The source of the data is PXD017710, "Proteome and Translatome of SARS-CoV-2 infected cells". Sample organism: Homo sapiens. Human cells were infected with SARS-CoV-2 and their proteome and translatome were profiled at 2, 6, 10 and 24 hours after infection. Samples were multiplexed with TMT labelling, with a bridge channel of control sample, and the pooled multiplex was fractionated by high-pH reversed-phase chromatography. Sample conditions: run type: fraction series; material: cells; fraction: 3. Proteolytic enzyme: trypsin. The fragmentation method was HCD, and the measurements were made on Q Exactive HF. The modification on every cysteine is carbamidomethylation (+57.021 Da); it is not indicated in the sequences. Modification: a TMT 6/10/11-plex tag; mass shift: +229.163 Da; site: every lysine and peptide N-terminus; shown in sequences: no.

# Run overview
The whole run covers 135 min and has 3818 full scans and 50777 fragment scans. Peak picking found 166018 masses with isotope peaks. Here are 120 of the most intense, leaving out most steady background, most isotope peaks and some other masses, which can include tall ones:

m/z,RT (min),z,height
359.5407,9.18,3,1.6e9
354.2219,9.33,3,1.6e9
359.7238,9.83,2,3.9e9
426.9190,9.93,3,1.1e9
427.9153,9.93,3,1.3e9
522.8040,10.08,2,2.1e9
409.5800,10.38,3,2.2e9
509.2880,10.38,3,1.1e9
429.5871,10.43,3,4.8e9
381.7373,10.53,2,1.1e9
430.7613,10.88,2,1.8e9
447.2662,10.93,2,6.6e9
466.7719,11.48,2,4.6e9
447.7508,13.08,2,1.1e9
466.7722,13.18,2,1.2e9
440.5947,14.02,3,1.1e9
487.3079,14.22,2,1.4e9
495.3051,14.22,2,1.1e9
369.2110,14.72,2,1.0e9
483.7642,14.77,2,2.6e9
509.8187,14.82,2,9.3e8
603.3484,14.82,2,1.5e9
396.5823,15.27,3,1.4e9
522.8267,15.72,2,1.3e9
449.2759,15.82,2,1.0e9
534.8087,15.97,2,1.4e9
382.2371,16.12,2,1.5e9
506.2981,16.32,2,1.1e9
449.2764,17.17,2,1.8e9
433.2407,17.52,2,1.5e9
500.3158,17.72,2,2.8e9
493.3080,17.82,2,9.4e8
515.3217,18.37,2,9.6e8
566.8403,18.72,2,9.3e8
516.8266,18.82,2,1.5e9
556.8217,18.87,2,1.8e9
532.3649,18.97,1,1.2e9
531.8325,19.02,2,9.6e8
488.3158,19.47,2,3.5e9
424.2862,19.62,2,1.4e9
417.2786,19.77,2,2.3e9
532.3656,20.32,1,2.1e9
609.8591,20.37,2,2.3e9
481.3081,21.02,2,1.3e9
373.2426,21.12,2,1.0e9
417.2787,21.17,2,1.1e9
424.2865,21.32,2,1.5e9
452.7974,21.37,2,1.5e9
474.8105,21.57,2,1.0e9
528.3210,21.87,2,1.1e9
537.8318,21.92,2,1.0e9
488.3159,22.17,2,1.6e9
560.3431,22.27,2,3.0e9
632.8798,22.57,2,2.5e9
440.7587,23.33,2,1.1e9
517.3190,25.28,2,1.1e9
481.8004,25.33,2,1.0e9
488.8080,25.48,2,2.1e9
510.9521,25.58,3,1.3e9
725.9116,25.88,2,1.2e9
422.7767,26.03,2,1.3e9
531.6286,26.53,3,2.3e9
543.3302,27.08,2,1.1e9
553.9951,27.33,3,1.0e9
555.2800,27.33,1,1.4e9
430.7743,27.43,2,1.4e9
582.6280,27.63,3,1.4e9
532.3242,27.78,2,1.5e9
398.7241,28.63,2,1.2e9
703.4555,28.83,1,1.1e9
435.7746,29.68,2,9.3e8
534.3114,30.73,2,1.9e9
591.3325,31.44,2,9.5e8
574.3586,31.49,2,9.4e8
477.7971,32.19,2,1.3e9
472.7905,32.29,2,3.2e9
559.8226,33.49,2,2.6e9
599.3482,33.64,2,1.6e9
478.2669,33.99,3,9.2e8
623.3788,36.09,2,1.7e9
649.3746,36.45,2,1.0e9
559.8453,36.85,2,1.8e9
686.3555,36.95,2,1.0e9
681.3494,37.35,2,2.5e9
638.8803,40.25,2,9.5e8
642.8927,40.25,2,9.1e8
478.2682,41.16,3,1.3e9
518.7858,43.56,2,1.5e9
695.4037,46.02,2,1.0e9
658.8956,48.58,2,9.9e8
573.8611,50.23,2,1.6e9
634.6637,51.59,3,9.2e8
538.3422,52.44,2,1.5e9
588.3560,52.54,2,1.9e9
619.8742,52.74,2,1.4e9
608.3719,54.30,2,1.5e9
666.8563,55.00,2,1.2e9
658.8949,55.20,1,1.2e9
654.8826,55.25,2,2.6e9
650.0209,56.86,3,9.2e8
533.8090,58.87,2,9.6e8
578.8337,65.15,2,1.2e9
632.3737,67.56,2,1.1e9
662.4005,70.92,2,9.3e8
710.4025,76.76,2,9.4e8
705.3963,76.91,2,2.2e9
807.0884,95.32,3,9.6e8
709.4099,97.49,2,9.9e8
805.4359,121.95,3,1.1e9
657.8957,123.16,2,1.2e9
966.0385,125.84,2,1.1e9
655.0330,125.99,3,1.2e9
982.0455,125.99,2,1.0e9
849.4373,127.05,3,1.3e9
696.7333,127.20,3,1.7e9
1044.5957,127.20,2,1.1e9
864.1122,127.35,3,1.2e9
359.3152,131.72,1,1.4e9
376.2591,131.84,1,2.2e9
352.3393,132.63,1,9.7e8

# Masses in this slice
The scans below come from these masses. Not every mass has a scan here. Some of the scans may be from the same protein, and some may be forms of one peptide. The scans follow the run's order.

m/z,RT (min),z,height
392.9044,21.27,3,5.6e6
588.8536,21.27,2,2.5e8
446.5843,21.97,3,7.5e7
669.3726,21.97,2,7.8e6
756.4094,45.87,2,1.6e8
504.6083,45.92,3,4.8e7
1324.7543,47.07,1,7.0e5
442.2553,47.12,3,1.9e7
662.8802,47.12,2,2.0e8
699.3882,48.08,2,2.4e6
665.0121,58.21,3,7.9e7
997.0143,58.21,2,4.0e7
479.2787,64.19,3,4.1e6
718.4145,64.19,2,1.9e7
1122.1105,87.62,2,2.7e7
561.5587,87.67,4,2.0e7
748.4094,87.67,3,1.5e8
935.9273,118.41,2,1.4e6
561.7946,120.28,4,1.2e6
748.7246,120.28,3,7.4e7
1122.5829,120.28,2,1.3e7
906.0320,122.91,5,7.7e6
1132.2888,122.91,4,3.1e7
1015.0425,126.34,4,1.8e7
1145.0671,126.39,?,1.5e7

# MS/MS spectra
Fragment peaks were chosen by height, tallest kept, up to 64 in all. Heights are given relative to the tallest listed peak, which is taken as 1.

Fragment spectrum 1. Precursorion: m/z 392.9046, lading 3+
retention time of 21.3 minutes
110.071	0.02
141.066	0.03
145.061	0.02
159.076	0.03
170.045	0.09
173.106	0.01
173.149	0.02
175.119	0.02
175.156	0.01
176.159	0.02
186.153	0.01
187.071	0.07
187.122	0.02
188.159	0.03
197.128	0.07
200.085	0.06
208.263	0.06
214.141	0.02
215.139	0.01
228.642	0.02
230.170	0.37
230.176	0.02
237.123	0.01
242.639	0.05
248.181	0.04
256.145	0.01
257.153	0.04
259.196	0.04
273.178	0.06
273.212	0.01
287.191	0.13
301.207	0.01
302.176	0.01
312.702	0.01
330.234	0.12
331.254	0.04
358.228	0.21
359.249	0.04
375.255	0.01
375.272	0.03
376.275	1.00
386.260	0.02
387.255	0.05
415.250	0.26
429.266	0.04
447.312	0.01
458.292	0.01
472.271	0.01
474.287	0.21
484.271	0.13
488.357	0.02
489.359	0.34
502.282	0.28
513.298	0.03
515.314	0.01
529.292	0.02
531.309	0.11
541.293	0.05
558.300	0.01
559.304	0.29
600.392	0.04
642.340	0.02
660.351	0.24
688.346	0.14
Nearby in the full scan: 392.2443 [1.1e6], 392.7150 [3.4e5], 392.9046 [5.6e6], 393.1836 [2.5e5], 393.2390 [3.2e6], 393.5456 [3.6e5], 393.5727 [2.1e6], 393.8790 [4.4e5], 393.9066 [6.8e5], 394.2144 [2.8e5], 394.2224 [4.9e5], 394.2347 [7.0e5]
Best candidate: GAGSGELK - 99%
Matched peaks:
m/z 145.06: int GS
m/z 159.08: int GE-CO
m/z 187.07: int GE
m/z 230.17: intact tag
m/z 259.20: a1
m/z 287.19: b1
m/z 330.23: a2
m/z 358.23: b2
m/z 359.25: y1-NH3
m/z 376.28: y1
m/z 387.26: a3
m/z 415.25: b3
m/z 474.29: a4
m/z 484.27: b4-H2O
m/z 489.36: y2
m/z 502.28: b4
m/z 531.31: a5
m/z 541.29: b5-H2O
m/z 559.30: b5
m/z 600.39: y3-H2O
m/z 660.35: a6
m/z 688.35: b6

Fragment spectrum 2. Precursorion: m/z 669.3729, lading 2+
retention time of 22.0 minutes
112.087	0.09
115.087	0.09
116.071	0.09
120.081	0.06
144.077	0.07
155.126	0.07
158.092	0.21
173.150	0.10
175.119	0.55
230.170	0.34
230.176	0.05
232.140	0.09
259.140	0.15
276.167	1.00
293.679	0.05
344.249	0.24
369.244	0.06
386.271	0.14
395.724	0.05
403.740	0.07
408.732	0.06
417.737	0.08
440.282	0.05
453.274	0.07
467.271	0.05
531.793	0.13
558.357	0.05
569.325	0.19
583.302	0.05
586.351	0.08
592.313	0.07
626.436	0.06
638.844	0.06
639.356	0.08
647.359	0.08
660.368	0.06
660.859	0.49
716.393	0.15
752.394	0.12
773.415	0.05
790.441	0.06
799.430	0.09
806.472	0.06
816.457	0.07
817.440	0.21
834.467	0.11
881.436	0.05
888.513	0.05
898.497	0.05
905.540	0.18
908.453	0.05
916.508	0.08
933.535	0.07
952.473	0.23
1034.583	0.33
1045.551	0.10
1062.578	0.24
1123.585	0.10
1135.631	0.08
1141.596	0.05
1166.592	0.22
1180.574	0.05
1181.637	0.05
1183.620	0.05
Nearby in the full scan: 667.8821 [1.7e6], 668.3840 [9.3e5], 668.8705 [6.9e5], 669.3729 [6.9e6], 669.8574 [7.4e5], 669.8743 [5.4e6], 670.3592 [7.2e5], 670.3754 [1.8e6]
Best candidate: RAEFTVETR - 99%
Matched peaks:
m/z 112.09: imm. R-NH3
m/z 120.08: imm. F
m/z 158.09: y1-NH3
m/z 175.12: y1
m/z 230.17: intact tag
m/z 259.14: y2-NH3
m/z 276.17: y2
m/z 386.27: b1
m/z 408.73: b5-H2O++
m/z 417.74: b5++
m/z 440.28: b2-NH3
m/z 467.27: b6++
m/z 531.79: b7++
m/z 558.36: a3
m/z 569.33: b3-NH3
m/z 586.35: b3
m/z 660.37: parent-H2O++
m/z 660.86: parent-NH3++
m/z 716.39: b4-NH3
m/z 752.39: y6
m/z 806.47: a5
m/z 816.46: b5-H2O
m/z 817.44: b5-NH3
m/z 834.47: b5
m/z 881.44: y7
m/z 905.54: a6
m/z 916.51: b6-NH3
m/z 933.54: b6
m/z 952.47: y8
m/z 1034.58: a7
m/z 1045.55: b7-NH3
m/z 1062.58: b7

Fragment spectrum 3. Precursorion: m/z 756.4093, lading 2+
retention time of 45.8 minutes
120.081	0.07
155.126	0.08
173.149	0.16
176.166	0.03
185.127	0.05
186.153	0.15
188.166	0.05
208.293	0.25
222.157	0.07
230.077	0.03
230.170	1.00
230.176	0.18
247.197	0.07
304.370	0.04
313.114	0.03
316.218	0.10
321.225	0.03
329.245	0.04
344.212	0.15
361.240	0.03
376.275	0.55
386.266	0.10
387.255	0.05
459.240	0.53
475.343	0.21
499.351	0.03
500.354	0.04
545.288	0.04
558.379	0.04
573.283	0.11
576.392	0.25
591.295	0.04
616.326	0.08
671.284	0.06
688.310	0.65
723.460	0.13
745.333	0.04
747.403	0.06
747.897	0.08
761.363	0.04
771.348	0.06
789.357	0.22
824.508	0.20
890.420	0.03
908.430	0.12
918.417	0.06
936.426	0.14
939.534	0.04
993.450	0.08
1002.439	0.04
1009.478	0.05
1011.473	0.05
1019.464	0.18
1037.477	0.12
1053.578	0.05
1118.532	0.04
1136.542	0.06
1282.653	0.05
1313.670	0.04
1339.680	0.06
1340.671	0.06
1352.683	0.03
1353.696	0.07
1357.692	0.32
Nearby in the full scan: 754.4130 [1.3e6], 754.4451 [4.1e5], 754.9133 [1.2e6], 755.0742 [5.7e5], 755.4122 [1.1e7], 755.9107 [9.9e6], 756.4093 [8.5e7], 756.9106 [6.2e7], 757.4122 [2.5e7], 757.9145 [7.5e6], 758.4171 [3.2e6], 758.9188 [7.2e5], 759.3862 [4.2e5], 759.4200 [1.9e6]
Best candidate: NDNDTFTVK - 99%
Matched peaks:
m/z 120.08: imm. F
m/z 230.08: int DN
m/z 230.17: intact tag
m/z 316.22: a1
m/z 344.21: b1
m/z 376.28: y1
m/z 459.24: b2
m/z 475.34: y2
m/z 545.29: a3
m/z 558.38: y3-H2O
m/z 573.28: b3
m/z 576.39: y3
m/z 671.28: b4-NH3
m/z 688.31: b4
m/z 723.46: y4
m/z 747.40: parent-H2O++
m/z 747.90: parent-NH3++
m/z 761.36: a5
m/z 771.35: b5-H2O
m/z 789.36: b5
m/z 824.51: y5
m/z 908.43: a6
m/z 918.42: b6-H2O
m/z 936.43: b6
m/z 939.53: y6
m/z 1009.48: a7
m/z 1019.46: b7-H2O
m/z 1037.48: b7
m/z 1053.58: y7
m/z 1118.53: b8-H2O
m/z 1136.54: b8

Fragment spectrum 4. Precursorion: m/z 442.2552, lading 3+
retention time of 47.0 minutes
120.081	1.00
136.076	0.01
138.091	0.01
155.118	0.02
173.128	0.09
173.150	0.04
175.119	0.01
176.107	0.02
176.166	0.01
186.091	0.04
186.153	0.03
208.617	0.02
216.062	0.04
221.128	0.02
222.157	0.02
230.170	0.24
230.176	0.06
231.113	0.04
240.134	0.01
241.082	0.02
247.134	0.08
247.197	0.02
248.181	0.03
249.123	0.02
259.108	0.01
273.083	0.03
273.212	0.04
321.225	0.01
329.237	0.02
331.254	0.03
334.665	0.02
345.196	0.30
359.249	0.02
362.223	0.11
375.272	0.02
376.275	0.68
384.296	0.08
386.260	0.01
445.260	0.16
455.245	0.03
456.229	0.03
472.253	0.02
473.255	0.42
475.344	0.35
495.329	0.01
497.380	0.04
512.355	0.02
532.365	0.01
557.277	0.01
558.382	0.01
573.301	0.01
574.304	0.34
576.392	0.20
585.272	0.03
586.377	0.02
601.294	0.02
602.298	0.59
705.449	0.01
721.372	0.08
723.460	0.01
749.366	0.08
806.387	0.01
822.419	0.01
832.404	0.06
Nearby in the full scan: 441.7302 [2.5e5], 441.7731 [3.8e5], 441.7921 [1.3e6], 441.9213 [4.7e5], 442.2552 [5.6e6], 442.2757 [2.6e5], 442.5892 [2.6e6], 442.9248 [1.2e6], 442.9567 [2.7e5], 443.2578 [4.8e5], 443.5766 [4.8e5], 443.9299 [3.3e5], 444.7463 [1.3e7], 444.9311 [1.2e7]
Best candidate: DQEFTVK - 99%
Matched peaks:
m/z 120.08: imm. F
m/z 221.13: int FT-CO
m/z 230.17: intact tag
m/z 231.11: int FT-H2O
m/z 249.12: int FT
m/z 345.20: b1
m/z 359.25: y1-NH3
m/z 376.28: y1
m/z 445.26: a2
m/z 455.25: b2-H2O
m/z 456.23: b2-NH3
m/z 473.26: b2
m/z 475.34: y2
m/z 558.38: y3-H2O
m/z 574.30: a3
m/z 576.39: y3
m/z 585.27: b3-NH3
m/z 602.30: b3
m/z 705.45: y4-H2O
m/z 721.37: a4
m/z 723.46: y4
m/z 749.37: b4
m/z 832.40: b5-H2O

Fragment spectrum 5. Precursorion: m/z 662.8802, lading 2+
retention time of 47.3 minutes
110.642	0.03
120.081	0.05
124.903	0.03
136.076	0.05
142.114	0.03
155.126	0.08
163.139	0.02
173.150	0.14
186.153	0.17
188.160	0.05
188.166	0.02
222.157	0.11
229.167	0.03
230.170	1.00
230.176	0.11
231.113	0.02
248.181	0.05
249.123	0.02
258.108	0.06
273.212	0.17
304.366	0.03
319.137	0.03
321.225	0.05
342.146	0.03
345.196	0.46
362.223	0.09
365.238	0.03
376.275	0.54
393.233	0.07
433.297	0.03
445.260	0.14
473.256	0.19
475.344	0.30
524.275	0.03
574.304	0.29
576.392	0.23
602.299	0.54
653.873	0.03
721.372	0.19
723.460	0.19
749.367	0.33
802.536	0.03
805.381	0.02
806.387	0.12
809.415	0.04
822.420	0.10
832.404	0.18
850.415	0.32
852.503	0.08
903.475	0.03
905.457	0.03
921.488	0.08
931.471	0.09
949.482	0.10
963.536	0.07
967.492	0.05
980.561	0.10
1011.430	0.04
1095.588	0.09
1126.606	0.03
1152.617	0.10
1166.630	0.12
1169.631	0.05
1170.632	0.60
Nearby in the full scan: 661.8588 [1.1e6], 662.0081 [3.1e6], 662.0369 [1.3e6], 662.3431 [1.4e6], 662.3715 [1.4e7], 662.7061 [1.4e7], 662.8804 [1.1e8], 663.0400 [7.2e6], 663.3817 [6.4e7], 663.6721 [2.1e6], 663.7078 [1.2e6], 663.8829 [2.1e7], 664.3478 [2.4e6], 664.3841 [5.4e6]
The same neutral mass as scan 4, at another charge and at about the same time. The peaks in common include scan 4's b1, b2, b3, b4, y1, y2, y3 and y4.
Best candidate: DQEFTVK - 99%
Matched peaks:
m/z 120.08: imm. F
m/z 230.17: intact tag
m/z 231.11: int FT-H2O
m/z 249.12: int FT
m/z 258.11: int QE
m/z 345.20: b1
m/z 376.28: y1
m/z 445.26: a2
m/z 473.26: b2
m/z 475.34: y2
m/z 574.30: a3
m/z 576.39: y3
m/z 602.30: b3
m/z 653.87: parent-H2O++
m/z 721.37: a4
m/z 723.46: y4
m/z 749.37: b4
m/z 822.42: a5
m/z 832.40: b5-H2O
m/z 850.42: b5
m/z 852.50: y5
m/z 921.49: a6
m/z 931.47: b6-H2O
m/z 949.48: b6
m/z 963.54: y6-NH3
m/z 980.56: y6

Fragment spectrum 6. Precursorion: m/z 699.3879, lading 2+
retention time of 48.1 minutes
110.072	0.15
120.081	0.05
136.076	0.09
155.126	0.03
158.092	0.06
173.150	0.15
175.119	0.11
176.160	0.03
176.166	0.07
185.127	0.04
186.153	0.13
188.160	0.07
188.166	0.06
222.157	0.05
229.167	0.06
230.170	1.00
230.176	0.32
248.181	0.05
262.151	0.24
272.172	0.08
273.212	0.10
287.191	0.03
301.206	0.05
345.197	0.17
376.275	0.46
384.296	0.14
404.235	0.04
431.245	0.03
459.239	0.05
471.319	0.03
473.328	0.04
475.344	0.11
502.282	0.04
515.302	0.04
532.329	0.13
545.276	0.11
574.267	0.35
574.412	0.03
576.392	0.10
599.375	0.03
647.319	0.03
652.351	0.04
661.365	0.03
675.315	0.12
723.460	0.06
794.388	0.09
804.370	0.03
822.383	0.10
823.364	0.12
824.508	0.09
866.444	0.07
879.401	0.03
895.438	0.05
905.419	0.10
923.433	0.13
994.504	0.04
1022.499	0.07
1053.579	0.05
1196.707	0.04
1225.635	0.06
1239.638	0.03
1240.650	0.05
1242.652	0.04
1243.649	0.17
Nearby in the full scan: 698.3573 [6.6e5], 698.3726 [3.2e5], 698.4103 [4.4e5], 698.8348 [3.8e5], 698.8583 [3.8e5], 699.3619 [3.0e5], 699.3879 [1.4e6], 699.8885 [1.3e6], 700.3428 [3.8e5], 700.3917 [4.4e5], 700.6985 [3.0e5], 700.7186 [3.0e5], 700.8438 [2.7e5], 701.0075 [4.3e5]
Compared with scan 3, the neutral mass is about 114.04 Da lighter. Recurring here: scan 3's y1, y2, y3, y4, y5 and y7. Moved by the same mass: that scan's b2 to 345.20 (b1 here), b3 to 459.24 (b2 here), b4 to 574.27 (b3 here), b5 to 675.32 (b4 here), b6 to 822.38 (b5 here).
Best candidate: DNDTFTVK - 99%
Matched peaks:
m/z 120.08: imm. F
m/z 230.17: intact tag
m/z 345.20: b1
m/z 376.28: y1
m/z 431.25: a2
m/z 459.24: b2
m/z 475.34: y2
m/z 574.27: b3
m/z 576.39: y3
m/z 647.32: a4
m/z 675.32: b4
m/z 723.46: y4
m/z 794.39: a5
m/z 804.37: b5-H2O
m/z 822.38: b5
m/z 824.51: y5
m/z 895.44: a6
m/z 905.42: b6-H2O
m/z 923.43: b6
m/z 994.50: a7
m/z 1022.50: b7
m/z 1053.58: y7

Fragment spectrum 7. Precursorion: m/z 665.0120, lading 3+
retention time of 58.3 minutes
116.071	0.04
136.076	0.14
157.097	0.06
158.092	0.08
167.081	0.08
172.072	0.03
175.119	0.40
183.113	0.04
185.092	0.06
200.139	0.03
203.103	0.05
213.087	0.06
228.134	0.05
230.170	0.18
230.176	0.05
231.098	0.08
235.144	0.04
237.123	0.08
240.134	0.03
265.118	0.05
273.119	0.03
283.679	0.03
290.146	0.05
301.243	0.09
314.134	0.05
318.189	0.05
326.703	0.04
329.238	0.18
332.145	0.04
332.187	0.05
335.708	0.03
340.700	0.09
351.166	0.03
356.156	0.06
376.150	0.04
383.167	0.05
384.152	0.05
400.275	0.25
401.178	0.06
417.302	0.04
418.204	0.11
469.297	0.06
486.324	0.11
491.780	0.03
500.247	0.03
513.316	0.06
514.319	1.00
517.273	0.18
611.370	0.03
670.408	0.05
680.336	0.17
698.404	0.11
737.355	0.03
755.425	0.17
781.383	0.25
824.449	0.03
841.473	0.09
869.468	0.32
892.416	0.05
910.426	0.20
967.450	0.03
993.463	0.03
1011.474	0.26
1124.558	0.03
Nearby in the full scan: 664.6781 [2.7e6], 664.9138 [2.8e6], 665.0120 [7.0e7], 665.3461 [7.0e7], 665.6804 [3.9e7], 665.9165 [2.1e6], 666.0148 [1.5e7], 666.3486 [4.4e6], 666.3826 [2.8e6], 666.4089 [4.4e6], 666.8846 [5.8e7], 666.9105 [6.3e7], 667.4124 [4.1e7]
Best candidate: VANPSGNLTETYVQDR - 99%
Matched peaks:
m/z 136.08: imm. Y
m/z 157.10: int PS-CO
m/z 158.09: y1-NH3
m/z 167.08: int PS-H2O
m/z 172.07: int GN
m/z 175.12: y1
m/z 185.09: int PS
m/z 200.14: int NL-CO
m/z 203.10: int TE-CO
m/z 213.09: int TE-H2O
m/z 228.13: int NL
m/z 230.17: intact tag
m/z 231.10: int TE
m/z 237.12: int TY-CO
m/z 265.12: int TY
m/z 273.12: y2-NH3
m/z 290.15: y2
m/z 301.24: a1
m/z 314.13: int TET-H2O
m/z 329.24: b1
m/z 332.15: int TET
m/z 356.16: int NPSG
m/z 400.28: b2
m/z 401.18: y3-NH3
m/z 418.20: y3
m/z 486.32: a3
m/z 500.25: y4-NH3
m/z 514.32: b3
m/z 517.27: y4
m/z 611.37: b4
m/z 670.41: a5
m/z 680.34: y5
m/z 698.40: b5
m/z 755.43: b6
m/z 781.38: y6
m/z 841.47: a7
m/z 869.47: b7
m/z 892.42: y7-H2O
m/z 910.43: y7
m/z 993.46: y8-H2O
m/z 1011.47: y8
m/z 1124.56: y9

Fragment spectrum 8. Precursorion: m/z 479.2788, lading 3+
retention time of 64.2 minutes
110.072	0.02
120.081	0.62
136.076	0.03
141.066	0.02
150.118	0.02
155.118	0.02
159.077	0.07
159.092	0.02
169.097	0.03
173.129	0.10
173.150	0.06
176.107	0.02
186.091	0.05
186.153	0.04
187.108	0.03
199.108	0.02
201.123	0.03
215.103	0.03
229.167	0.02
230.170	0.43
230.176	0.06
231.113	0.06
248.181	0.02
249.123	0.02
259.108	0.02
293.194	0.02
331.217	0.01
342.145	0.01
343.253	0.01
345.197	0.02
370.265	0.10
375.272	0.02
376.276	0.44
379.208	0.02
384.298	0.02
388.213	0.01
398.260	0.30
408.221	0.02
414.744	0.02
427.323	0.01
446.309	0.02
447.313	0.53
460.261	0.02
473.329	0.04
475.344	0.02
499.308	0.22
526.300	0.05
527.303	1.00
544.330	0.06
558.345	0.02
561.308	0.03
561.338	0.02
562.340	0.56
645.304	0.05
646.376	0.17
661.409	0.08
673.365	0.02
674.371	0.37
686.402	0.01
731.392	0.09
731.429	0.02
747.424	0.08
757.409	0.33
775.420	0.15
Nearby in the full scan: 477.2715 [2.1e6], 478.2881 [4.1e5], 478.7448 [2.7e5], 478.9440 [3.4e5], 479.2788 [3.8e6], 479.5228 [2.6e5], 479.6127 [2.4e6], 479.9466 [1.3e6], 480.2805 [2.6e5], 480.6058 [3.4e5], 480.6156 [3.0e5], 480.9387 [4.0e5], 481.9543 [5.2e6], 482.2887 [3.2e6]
Best candidate: PAEFTVDAK - 99%
Matched peaks:
m/z 120.08: imm. F
m/z 173.13: int TV-CO
m/z 187.11: int VD-CO
m/z 201.12: int TV
m/z 215.10: int VD
m/z 230.17: intact tag
m/z 231.11: int FT-H2O
m/z 249.12: int FT
m/z 370.27: a2
m/z 376.28: y1
m/z 398.26: b2
m/z 447.31: y2
m/z 499.31: a3
m/z 527.30: b3
m/z 544.33: y3-H2O
m/z 562.34: y3
m/z 646.38: a4
m/z 661.41: y4
m/z 674.37: b4
m/z 747.42: a5
m/z 757.41: b5-H2O
m/z 775.42: b5

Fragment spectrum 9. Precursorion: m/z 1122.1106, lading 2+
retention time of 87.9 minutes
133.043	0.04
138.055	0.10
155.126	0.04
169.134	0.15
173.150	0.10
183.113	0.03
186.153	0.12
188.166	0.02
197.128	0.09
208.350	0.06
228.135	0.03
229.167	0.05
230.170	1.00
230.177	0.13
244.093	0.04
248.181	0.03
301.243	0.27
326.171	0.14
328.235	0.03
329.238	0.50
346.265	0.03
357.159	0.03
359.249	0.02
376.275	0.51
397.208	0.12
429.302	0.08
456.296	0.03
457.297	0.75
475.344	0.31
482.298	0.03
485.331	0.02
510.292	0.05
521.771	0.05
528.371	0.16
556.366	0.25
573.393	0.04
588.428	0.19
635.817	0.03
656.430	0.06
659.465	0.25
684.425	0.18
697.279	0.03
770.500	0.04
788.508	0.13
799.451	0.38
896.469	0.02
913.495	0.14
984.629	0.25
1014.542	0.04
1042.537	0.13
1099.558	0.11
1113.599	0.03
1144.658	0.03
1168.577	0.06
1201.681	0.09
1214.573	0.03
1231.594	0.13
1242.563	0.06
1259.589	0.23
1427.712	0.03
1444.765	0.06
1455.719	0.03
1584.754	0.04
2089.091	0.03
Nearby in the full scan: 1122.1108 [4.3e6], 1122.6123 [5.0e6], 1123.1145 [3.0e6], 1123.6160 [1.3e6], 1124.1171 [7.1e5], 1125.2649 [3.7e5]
Best candidate: VQVQDNEGCPVEALVK - 99%
Matched peaks:
m/z 133.04: imm. C(cam)
m/z 169.13: int PV-CO
m/z 197.13: int PV
m/z 228.14: int QV
m/z 230.17: intact tag
m/z 244.09: int QD
m/z 301.24: a1
m/z 326.17: int PVE
m/z 329.24: b1
m/z 357.16: int CPV
m/z 359.25: y1-NH3
m/z 376.28: y1
m/z 397.21: int PVEA
m/z 429.30: a2
m/z 457.30: b2
m/z 475.34: y2
m/z 510.29: int PVEAL
m/z 528.37: a3
m/z 556.37: b3
m/z 588.43: y3
m/z 656.43: a4
m/z 659.47: y4
m/z 684.43: b4
m/z 770.50: y5-H2O
m/z 788.51: y5
m/z 799.45: b5
m/z 896.47: b6-NH3
m/z 913.50: b6
m/z 984.63: y7
m/z 1014.54: a7
m/z 1042.54: b7
m/z 1099.56: b8
m/z 1113.60: parent-NH3++
m/z 1144.66: y8
m/z 1201.68: y9
m/z 1231.59: a9
m/z 1242.56: b9-NH3
m/z 1259.59: b9
m/z 1427.71: a11
m/z 1444.77: y11
m/z 1455.72: b11
m/z 1584.75: b12

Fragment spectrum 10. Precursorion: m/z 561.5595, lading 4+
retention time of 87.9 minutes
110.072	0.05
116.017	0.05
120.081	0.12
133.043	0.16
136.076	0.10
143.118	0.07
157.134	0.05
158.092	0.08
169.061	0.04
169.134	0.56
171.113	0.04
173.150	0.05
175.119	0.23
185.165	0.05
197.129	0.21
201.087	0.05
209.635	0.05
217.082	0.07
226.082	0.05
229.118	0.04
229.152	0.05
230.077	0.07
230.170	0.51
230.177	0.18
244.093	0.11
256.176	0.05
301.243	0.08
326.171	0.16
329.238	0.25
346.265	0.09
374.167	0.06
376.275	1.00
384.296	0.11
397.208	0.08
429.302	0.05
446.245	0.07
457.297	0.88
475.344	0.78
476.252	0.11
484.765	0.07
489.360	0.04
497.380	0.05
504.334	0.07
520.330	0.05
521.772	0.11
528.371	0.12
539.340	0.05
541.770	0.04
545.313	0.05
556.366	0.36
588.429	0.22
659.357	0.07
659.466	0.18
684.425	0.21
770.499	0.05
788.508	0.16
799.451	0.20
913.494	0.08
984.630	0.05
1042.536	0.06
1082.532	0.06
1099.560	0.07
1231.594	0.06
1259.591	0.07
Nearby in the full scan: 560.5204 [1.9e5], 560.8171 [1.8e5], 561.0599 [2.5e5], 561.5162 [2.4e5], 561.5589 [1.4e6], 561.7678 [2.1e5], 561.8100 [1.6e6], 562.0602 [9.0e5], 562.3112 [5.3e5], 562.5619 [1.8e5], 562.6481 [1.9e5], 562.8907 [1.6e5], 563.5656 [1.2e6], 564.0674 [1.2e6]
Same neutral mass as scan 9, in a different charge state and at about the same time. Recurring here: scan 9's b8, b9, y1, y2, y3, y4, y5 and y7.
Best candidate: VQVQDNEGCPVEALVK - 99%
Matched peaks:
m/z 133.04: imm. C(cam)
m/z 169.13: int PV-CO
m/z 197.13: int PV
m/z 201.09: int EA
m/z 229.12: int VE
m/z 230.08: int DN
m/z 230.17: intact tag
m/z 244.09: int QD
m/z 301.24: a1
m/z 326.17: int PVE
m/z 329.24: b1
m/z 376.28: y1
m/z 397.21: int PVEA
m/z 429.30: a2
m/z 457.30: b2
m/z 475.34: y2
m/z 528.37: a3
m/z 539.34: b3-NH3
m/z 556.37: b3
m/z 588.43: y3
m/z 659.47: y4
m/z 684.43: b4
m/z 770.50: y5-H2O
m/z 788.51: y5
m/z 799.45: b5
m/z 913.49: b6
m/z 984.63: y7
m/z 1042.54: b7
m/z 1082.53: b8-NH3
m/z 1099.56: b8
m/z 1231.59: a9
m/z 1259.59: b9

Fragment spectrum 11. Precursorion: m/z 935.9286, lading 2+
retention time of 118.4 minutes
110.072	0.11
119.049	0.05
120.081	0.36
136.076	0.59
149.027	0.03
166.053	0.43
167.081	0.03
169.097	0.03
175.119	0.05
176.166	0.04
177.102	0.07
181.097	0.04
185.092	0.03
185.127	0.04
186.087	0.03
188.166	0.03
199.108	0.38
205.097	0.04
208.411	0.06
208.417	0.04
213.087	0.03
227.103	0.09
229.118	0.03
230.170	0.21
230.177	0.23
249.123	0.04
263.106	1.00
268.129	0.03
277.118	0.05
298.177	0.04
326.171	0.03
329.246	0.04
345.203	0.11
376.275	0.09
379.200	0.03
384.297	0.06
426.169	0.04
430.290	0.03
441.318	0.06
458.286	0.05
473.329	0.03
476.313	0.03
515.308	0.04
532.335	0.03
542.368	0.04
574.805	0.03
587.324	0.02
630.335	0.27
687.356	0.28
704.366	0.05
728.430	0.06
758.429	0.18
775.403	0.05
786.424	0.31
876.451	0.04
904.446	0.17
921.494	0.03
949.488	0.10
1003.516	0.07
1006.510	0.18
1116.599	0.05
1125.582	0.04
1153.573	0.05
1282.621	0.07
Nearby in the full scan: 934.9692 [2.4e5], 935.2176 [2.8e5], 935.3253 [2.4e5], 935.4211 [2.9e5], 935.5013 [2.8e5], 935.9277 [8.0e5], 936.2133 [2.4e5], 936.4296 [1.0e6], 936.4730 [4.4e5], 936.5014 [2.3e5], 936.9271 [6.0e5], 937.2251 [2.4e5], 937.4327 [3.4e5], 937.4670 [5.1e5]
Best candidate: DLGDGVYGFEYYPM[Oxidation] - 99%
Matched peaks:
m/z 120.08: imm. F
m/z 136.08: imm. Y
m/z 166.05: y1
m/z 177.10: int GF-CO
m/z 199.11: y2-CH4SO
m/z 205.10: int GF
m/z 230.17: intact tag
m/z 249.12: int FE-CO
m/z 263.11: y2
m/z 277.12: int FE
m/z 345.20: b1
m/z 426.17: y3
m/z 430.29: a2
m/z 458.29: b2
m/z 515.31: b3
m/z 630.34: b4
m/z 687.36: b5
m/z 758.43: a6
m/z 786.42: b6
m/z 921.49: a7
m/z 949.49: b7
m/z 1006.51: b8
m/z 1125.58: a9
m/z 1153.57: b9
m/z 1282.62: b10

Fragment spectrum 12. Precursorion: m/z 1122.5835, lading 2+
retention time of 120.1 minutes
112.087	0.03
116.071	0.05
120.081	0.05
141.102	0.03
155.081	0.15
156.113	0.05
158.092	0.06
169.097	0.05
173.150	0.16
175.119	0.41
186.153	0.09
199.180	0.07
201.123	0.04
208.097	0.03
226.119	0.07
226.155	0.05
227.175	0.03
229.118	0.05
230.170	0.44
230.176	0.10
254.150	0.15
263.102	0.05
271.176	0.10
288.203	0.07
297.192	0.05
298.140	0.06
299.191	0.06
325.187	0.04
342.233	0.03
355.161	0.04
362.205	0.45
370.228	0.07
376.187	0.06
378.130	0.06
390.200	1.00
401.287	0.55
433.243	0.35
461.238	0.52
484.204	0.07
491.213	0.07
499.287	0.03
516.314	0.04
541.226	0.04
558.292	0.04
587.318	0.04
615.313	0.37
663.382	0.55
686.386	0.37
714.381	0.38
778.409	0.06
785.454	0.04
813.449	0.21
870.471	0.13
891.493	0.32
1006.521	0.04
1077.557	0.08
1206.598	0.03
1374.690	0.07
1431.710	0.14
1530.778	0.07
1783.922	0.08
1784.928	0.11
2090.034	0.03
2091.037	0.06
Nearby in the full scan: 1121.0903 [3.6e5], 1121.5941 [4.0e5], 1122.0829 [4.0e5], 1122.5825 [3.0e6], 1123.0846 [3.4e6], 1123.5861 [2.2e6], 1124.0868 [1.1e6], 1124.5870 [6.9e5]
Best candidate: CAPGVVGPAEADIDFDIIR - 99%
Matched peaks:
m/z 112.09: imm. R-NH3
m/z 120.08: imm. F
m/z 141.10: int AP-CO
m/z 155.08: int PG
m/z 158.09: y1-NH3
m/z 169.10: int AP
m/z 175.12: y1
m/z 199.18: int II-CO
m/z 201.12: int DI-CO
m/z 226.12: int APG
m/z 227.18: int II
m/z 229.12: int DI
m/z 230.17: intact tag
m/z 254.15: int PGV
m/z 263.10: int DF
m/z 271.18: y2-NH3
m/z 288.20: y2
m/z 298.14: int PAE
m/z 325.19: int APGV
m/z 355.16: int GPAE
m/z 362.21: a1
m/z 376.19: int IDF
m/z 378.13: int DFD
m/z 390.20: b1
m/z 401.29: y3
m/z 433.24: a2
m/z 461.24: b2
m/z 484.20: int PAEAD
m/z 491.21: int DIDF
m/z 499.29: y4-NH3
m/z 516.31: y4
m/z 558.29: b3
m/z 587.32: a4
m/z 615.31: b4
m/z 663.38: y5
m/z 686.39: a5
m/z 714.38: b5
m/z 778.41: y6
m/z 785.45: a6
m/z 813.45: b6
m/z 870.47: b7
m/z 891.49: y7
m/z 1006.52: y8
m/z 1077.56: y9
m/z 1206.60: y10
m/z 1374.69: y12
m/z 1431.71: y13
m/z 1530.78: y14
m/z 1783.92: y17
m/z 1784.93: y17 M+1

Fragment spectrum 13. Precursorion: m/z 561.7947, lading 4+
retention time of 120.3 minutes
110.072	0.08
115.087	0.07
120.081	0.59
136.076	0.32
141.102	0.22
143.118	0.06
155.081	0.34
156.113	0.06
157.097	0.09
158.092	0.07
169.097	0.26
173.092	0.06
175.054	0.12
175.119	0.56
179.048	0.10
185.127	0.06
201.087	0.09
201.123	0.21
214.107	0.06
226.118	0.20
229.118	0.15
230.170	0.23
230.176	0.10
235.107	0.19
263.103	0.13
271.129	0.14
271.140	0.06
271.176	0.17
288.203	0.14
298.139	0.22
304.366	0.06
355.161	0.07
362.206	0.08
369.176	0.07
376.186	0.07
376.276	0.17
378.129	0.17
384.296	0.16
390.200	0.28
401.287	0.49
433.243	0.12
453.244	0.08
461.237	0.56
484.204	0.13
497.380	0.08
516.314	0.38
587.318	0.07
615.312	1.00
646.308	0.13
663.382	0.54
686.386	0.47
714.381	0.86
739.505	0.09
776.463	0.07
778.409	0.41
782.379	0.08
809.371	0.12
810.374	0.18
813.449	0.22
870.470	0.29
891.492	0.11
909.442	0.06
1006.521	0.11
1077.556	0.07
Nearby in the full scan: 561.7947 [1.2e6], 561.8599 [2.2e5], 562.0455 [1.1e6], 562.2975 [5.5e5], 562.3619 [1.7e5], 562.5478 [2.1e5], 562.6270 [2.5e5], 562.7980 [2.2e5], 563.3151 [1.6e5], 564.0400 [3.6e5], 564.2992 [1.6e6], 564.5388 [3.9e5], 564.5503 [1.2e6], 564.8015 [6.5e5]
The same neutral mass as scan 12, in a different charge state and at about the same time. Recurring here: scan 12's y2, y3, y4, y5, y6, y7, y8 and y9.
Best candidate: CAPGVVGPAEADIDFDIIR - 99%
Matched peaks:
m/z 120.08: imm. F
m/z 141.10: int AP-CO
m/z 155.08: int PG
m/z 157.10: int GV
m/z 158.09: y1-NH3
m/z 169.10: int AP
m/z 173.09: int AE-CO
m/z 175.12: y1
m/z 201.09: int AE
m/z 201.12: int DI-CO
m/z 226.12: int APG
m/z 229.12: int DI
m/z 230.17: intact tag
m/z 235.11: int DF-CO
m/z 263.10: int DF
m/z 271.18: y2-NH3
m/z 288.20: y2
m/z 298.14: int PAE
m/z 355.16: int GPAE
m/z 362.21: a1
m/z 369.18: int PAEA
m/z 376.19: int IDF
m/z 378.13: int DFD
m/z 390.20: b1
m/z 401.29: y3
m/z 433.24: a2
m/z 461.24: b2
m/z 484.20: int PAEAD
m/z 516.31: y4
m/z 587.32: a4
m/z 615.31: b4
m/z 663.38: y5
m/z 686.39: a5
m/z 714.38: b5
m/z 778.41: y6
m/z 813.45: b6
m/z 870.47: b7
m/z 891.49: y7
m/z 1006.52: y8
m/z 1077.56: y9

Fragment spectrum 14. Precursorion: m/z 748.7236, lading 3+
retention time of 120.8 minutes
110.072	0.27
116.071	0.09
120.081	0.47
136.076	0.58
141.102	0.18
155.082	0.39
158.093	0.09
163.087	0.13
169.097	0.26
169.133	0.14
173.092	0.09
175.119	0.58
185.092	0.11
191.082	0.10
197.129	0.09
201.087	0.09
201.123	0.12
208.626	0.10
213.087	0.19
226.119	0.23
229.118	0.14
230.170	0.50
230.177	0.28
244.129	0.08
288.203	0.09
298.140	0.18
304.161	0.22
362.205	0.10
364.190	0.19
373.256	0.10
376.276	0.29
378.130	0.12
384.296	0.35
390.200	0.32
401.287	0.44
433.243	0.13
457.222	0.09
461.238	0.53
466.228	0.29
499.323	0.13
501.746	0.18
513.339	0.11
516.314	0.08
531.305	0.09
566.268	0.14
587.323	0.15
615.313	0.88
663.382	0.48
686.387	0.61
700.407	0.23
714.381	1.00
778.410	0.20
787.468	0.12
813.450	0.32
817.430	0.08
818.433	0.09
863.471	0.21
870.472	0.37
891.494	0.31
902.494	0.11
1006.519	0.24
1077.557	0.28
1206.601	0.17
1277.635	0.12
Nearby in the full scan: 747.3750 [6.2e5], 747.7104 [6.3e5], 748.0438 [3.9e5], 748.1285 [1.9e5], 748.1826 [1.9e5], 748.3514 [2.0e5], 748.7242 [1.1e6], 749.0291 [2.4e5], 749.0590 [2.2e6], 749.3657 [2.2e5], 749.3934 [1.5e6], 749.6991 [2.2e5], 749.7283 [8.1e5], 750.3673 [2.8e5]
Same neutral mass as scan 13, at another charge. The peaks in common include that scan's y2, y3, y4, y5, y6, y7, y8 and y9.
Best candidate: CAPGVVGPAEADIDFDIIR - 99%
Matched peaks:
m/z 120.08: imm. F
m/z 141.10: int AP-CO
m/z 155.08: int PG
m/z 158.09: y1-NH3
m/z 169.10: int AP
m/z 173.09: int AE-CO
m/z 175.12: y1
m/z 201.09: int AE
m/z 201.12: int DI-CO
m/z 226.12: int APG
m/z 229.12: int DI
m/z 230.17: intact tag
m/z 288.20: y2
m/z 298.14: int PAE
m/z 362.21: a1
m/z 378.13: int DFD
m/z 390.20: b1
m/z 401.29: y3
m/z 433.24: a2
m/z 461.24: b2
m/z 516.31: y4
m/z 615.31: b4
m/z 663.38: y5
m/z 686.39: a5
m/z 714.38: b5
m/z 778.41: y6
m/z 813.45: b6
m/z 870.47: b7
m/z 891.49: y7
m/z 1006.52: y8
m/z 1077.56: y9
m/z 1206.60: y10
m/z 1277.64: y11

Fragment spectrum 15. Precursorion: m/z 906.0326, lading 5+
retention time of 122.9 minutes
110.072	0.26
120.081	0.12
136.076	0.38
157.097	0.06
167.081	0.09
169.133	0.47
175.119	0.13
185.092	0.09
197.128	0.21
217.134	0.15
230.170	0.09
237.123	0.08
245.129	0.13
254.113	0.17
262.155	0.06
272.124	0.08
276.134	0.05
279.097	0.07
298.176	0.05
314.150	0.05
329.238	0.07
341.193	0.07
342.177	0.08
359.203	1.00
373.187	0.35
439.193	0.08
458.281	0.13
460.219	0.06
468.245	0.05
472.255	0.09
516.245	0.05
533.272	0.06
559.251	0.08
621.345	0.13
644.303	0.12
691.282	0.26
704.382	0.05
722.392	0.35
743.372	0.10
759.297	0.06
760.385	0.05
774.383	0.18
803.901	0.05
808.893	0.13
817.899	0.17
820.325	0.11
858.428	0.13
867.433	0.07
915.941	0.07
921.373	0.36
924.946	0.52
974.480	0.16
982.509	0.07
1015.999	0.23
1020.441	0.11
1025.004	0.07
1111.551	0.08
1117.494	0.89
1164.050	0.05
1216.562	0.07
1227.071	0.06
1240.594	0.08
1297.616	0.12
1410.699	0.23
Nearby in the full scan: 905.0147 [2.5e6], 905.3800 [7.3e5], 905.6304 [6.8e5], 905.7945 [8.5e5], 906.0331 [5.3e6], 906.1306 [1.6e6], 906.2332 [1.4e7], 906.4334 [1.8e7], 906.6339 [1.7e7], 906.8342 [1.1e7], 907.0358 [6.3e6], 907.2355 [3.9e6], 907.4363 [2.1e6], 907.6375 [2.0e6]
Best candidate: VEYTPYEEGLHSVDVTYDGSPVPSSPFQVPVTEGCDPSR - 99%
Matched peaks:
m/z 110.07: imm. H
m/z 120.08: imm. F
m/z 136.08: imm. Y
m/z 157.10: int SP-CO
m/z 167.08: int SP-H2O
m/z 169.13: int PV-CO
m/z 175.12: y1
m/z 185.09: int SP
m/z 197.13: int PV
m/z 217.13: int PF-CO
m/z 230.17: intact tag
m/z 245.13: int PF
m/z 254.11: int PSS-H2O
m/z 272.12: int PSS
m/z 276.13: int FQ
m/z 279.10: int YD
m/z 298.18: int PVT
m/z 329.24: b1
m/z 341.19: y3-H2O
m/z 342.18: y3-NH3
m/z 359.20: y3
m/z 373.19: int PFQ
m/z 439.19: int HSVD
m/z 458.28: b2
m/z 460.22: int SPFQ
m/z 468.25: int PVPSS
m/z 472.26: int PFQV
m/z 516.25: int PSSPF
m/z 559.25: y10++
m/z 621.35: b3
m/z 644.30: int PSSPFQ
m/z 691.28: y6
m/z 704.38: b4-H2O
m/z 722.39: b4
m/z 774.38: b11++
m/z 808.89: b12-H2O++
m/z 817.90: b12++
m/z 820.33: y7
m/z 858.43: b13-H2O++
m/z 867.43: b13++
m/z 915.94: b14-H2O++
m/z 921.37: y8
m/z 924.95: b14++
m/z 974.48: b15++
m/z 982.51: b6
m/z 1016.00: b16-H2O++
m/z 1020.44: y9
m/z 1025.00: b16++
m/z 1111.55: b7
m/z 1117.49: y10
m/z 1164.05: b18++
m/z 1216.56: y11
m/z 1227.07: b20-H2O++
m/z 1240.59: b8
m/z 1297.62: b9
m/z 1410.70: b10

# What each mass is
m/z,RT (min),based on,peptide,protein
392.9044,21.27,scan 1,GAGSGELK,FLNA (or a close relative)
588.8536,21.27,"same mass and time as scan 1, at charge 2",GAGSGELK,FLNA (or a close relative)
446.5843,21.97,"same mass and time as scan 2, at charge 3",RAEFTVETR,FLNA
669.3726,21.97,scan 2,RAEFTVETR,FLNA
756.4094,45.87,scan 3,NDNDTFTVK,FLNA (or a close relative)
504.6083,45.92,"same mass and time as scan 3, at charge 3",NDNDTFTVK,FLNA (or a close relative)
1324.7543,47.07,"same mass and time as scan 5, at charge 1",DQEFTVK,FLNA
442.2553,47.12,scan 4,DQEFTVK,FLNA
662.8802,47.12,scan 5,DQEFTVK,FLNA
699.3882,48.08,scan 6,DNDTFTVK,FLNA (or a close relative)
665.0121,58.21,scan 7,VANPSGNLTETYVQDR,FLNA
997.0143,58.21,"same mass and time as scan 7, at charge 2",VANPSGNLTETYVQDR,FLNA
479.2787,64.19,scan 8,PAEFTVDAK,FLNA
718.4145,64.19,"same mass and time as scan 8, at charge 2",PAEFTVDAK,FLNA
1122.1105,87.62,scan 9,VQVQDNEGCPVEALVK,FLNA
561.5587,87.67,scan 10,VQVQDNEGCPVEALVK,FLNA
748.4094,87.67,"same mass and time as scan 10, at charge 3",VQVQDNEGCPVEALVK,FLNA
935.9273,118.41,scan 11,DLGDGVYGFEYYPM[Oxidation],FLNA
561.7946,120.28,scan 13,CAPGVVGPAEADIDFDIIR,FLNA
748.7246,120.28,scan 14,CAPGVVGPAEADIDFDIIR,FLNA
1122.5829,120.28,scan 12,CAPGVVGPAEADIDFDIIR,FLNA
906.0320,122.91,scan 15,VEYTPYEEGLHSVDVTYDGSPVPSSPFQVPVTEGCDPSR,FLNA
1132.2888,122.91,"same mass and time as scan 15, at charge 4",VEYTPYEEGLHSVDVTYDGSPVPSSPFQVPVTEGCDPSR,FLNA
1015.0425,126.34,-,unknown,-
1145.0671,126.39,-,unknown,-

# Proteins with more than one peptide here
- Scans 1, 2, 3, 4, 5, 6, 7, 8, 9, 10, 11, 12, 13, 14 and 15: 11 peptides of Filamin-A (FLNA, P21333). These scans cover residues 301-309, 509-516, 532-545, 692-700, 709-724, 810-837, 988-994, 1297-1312 and 1319-1357 of its 2647 residues. 3 of the peptides could also come from a close relative.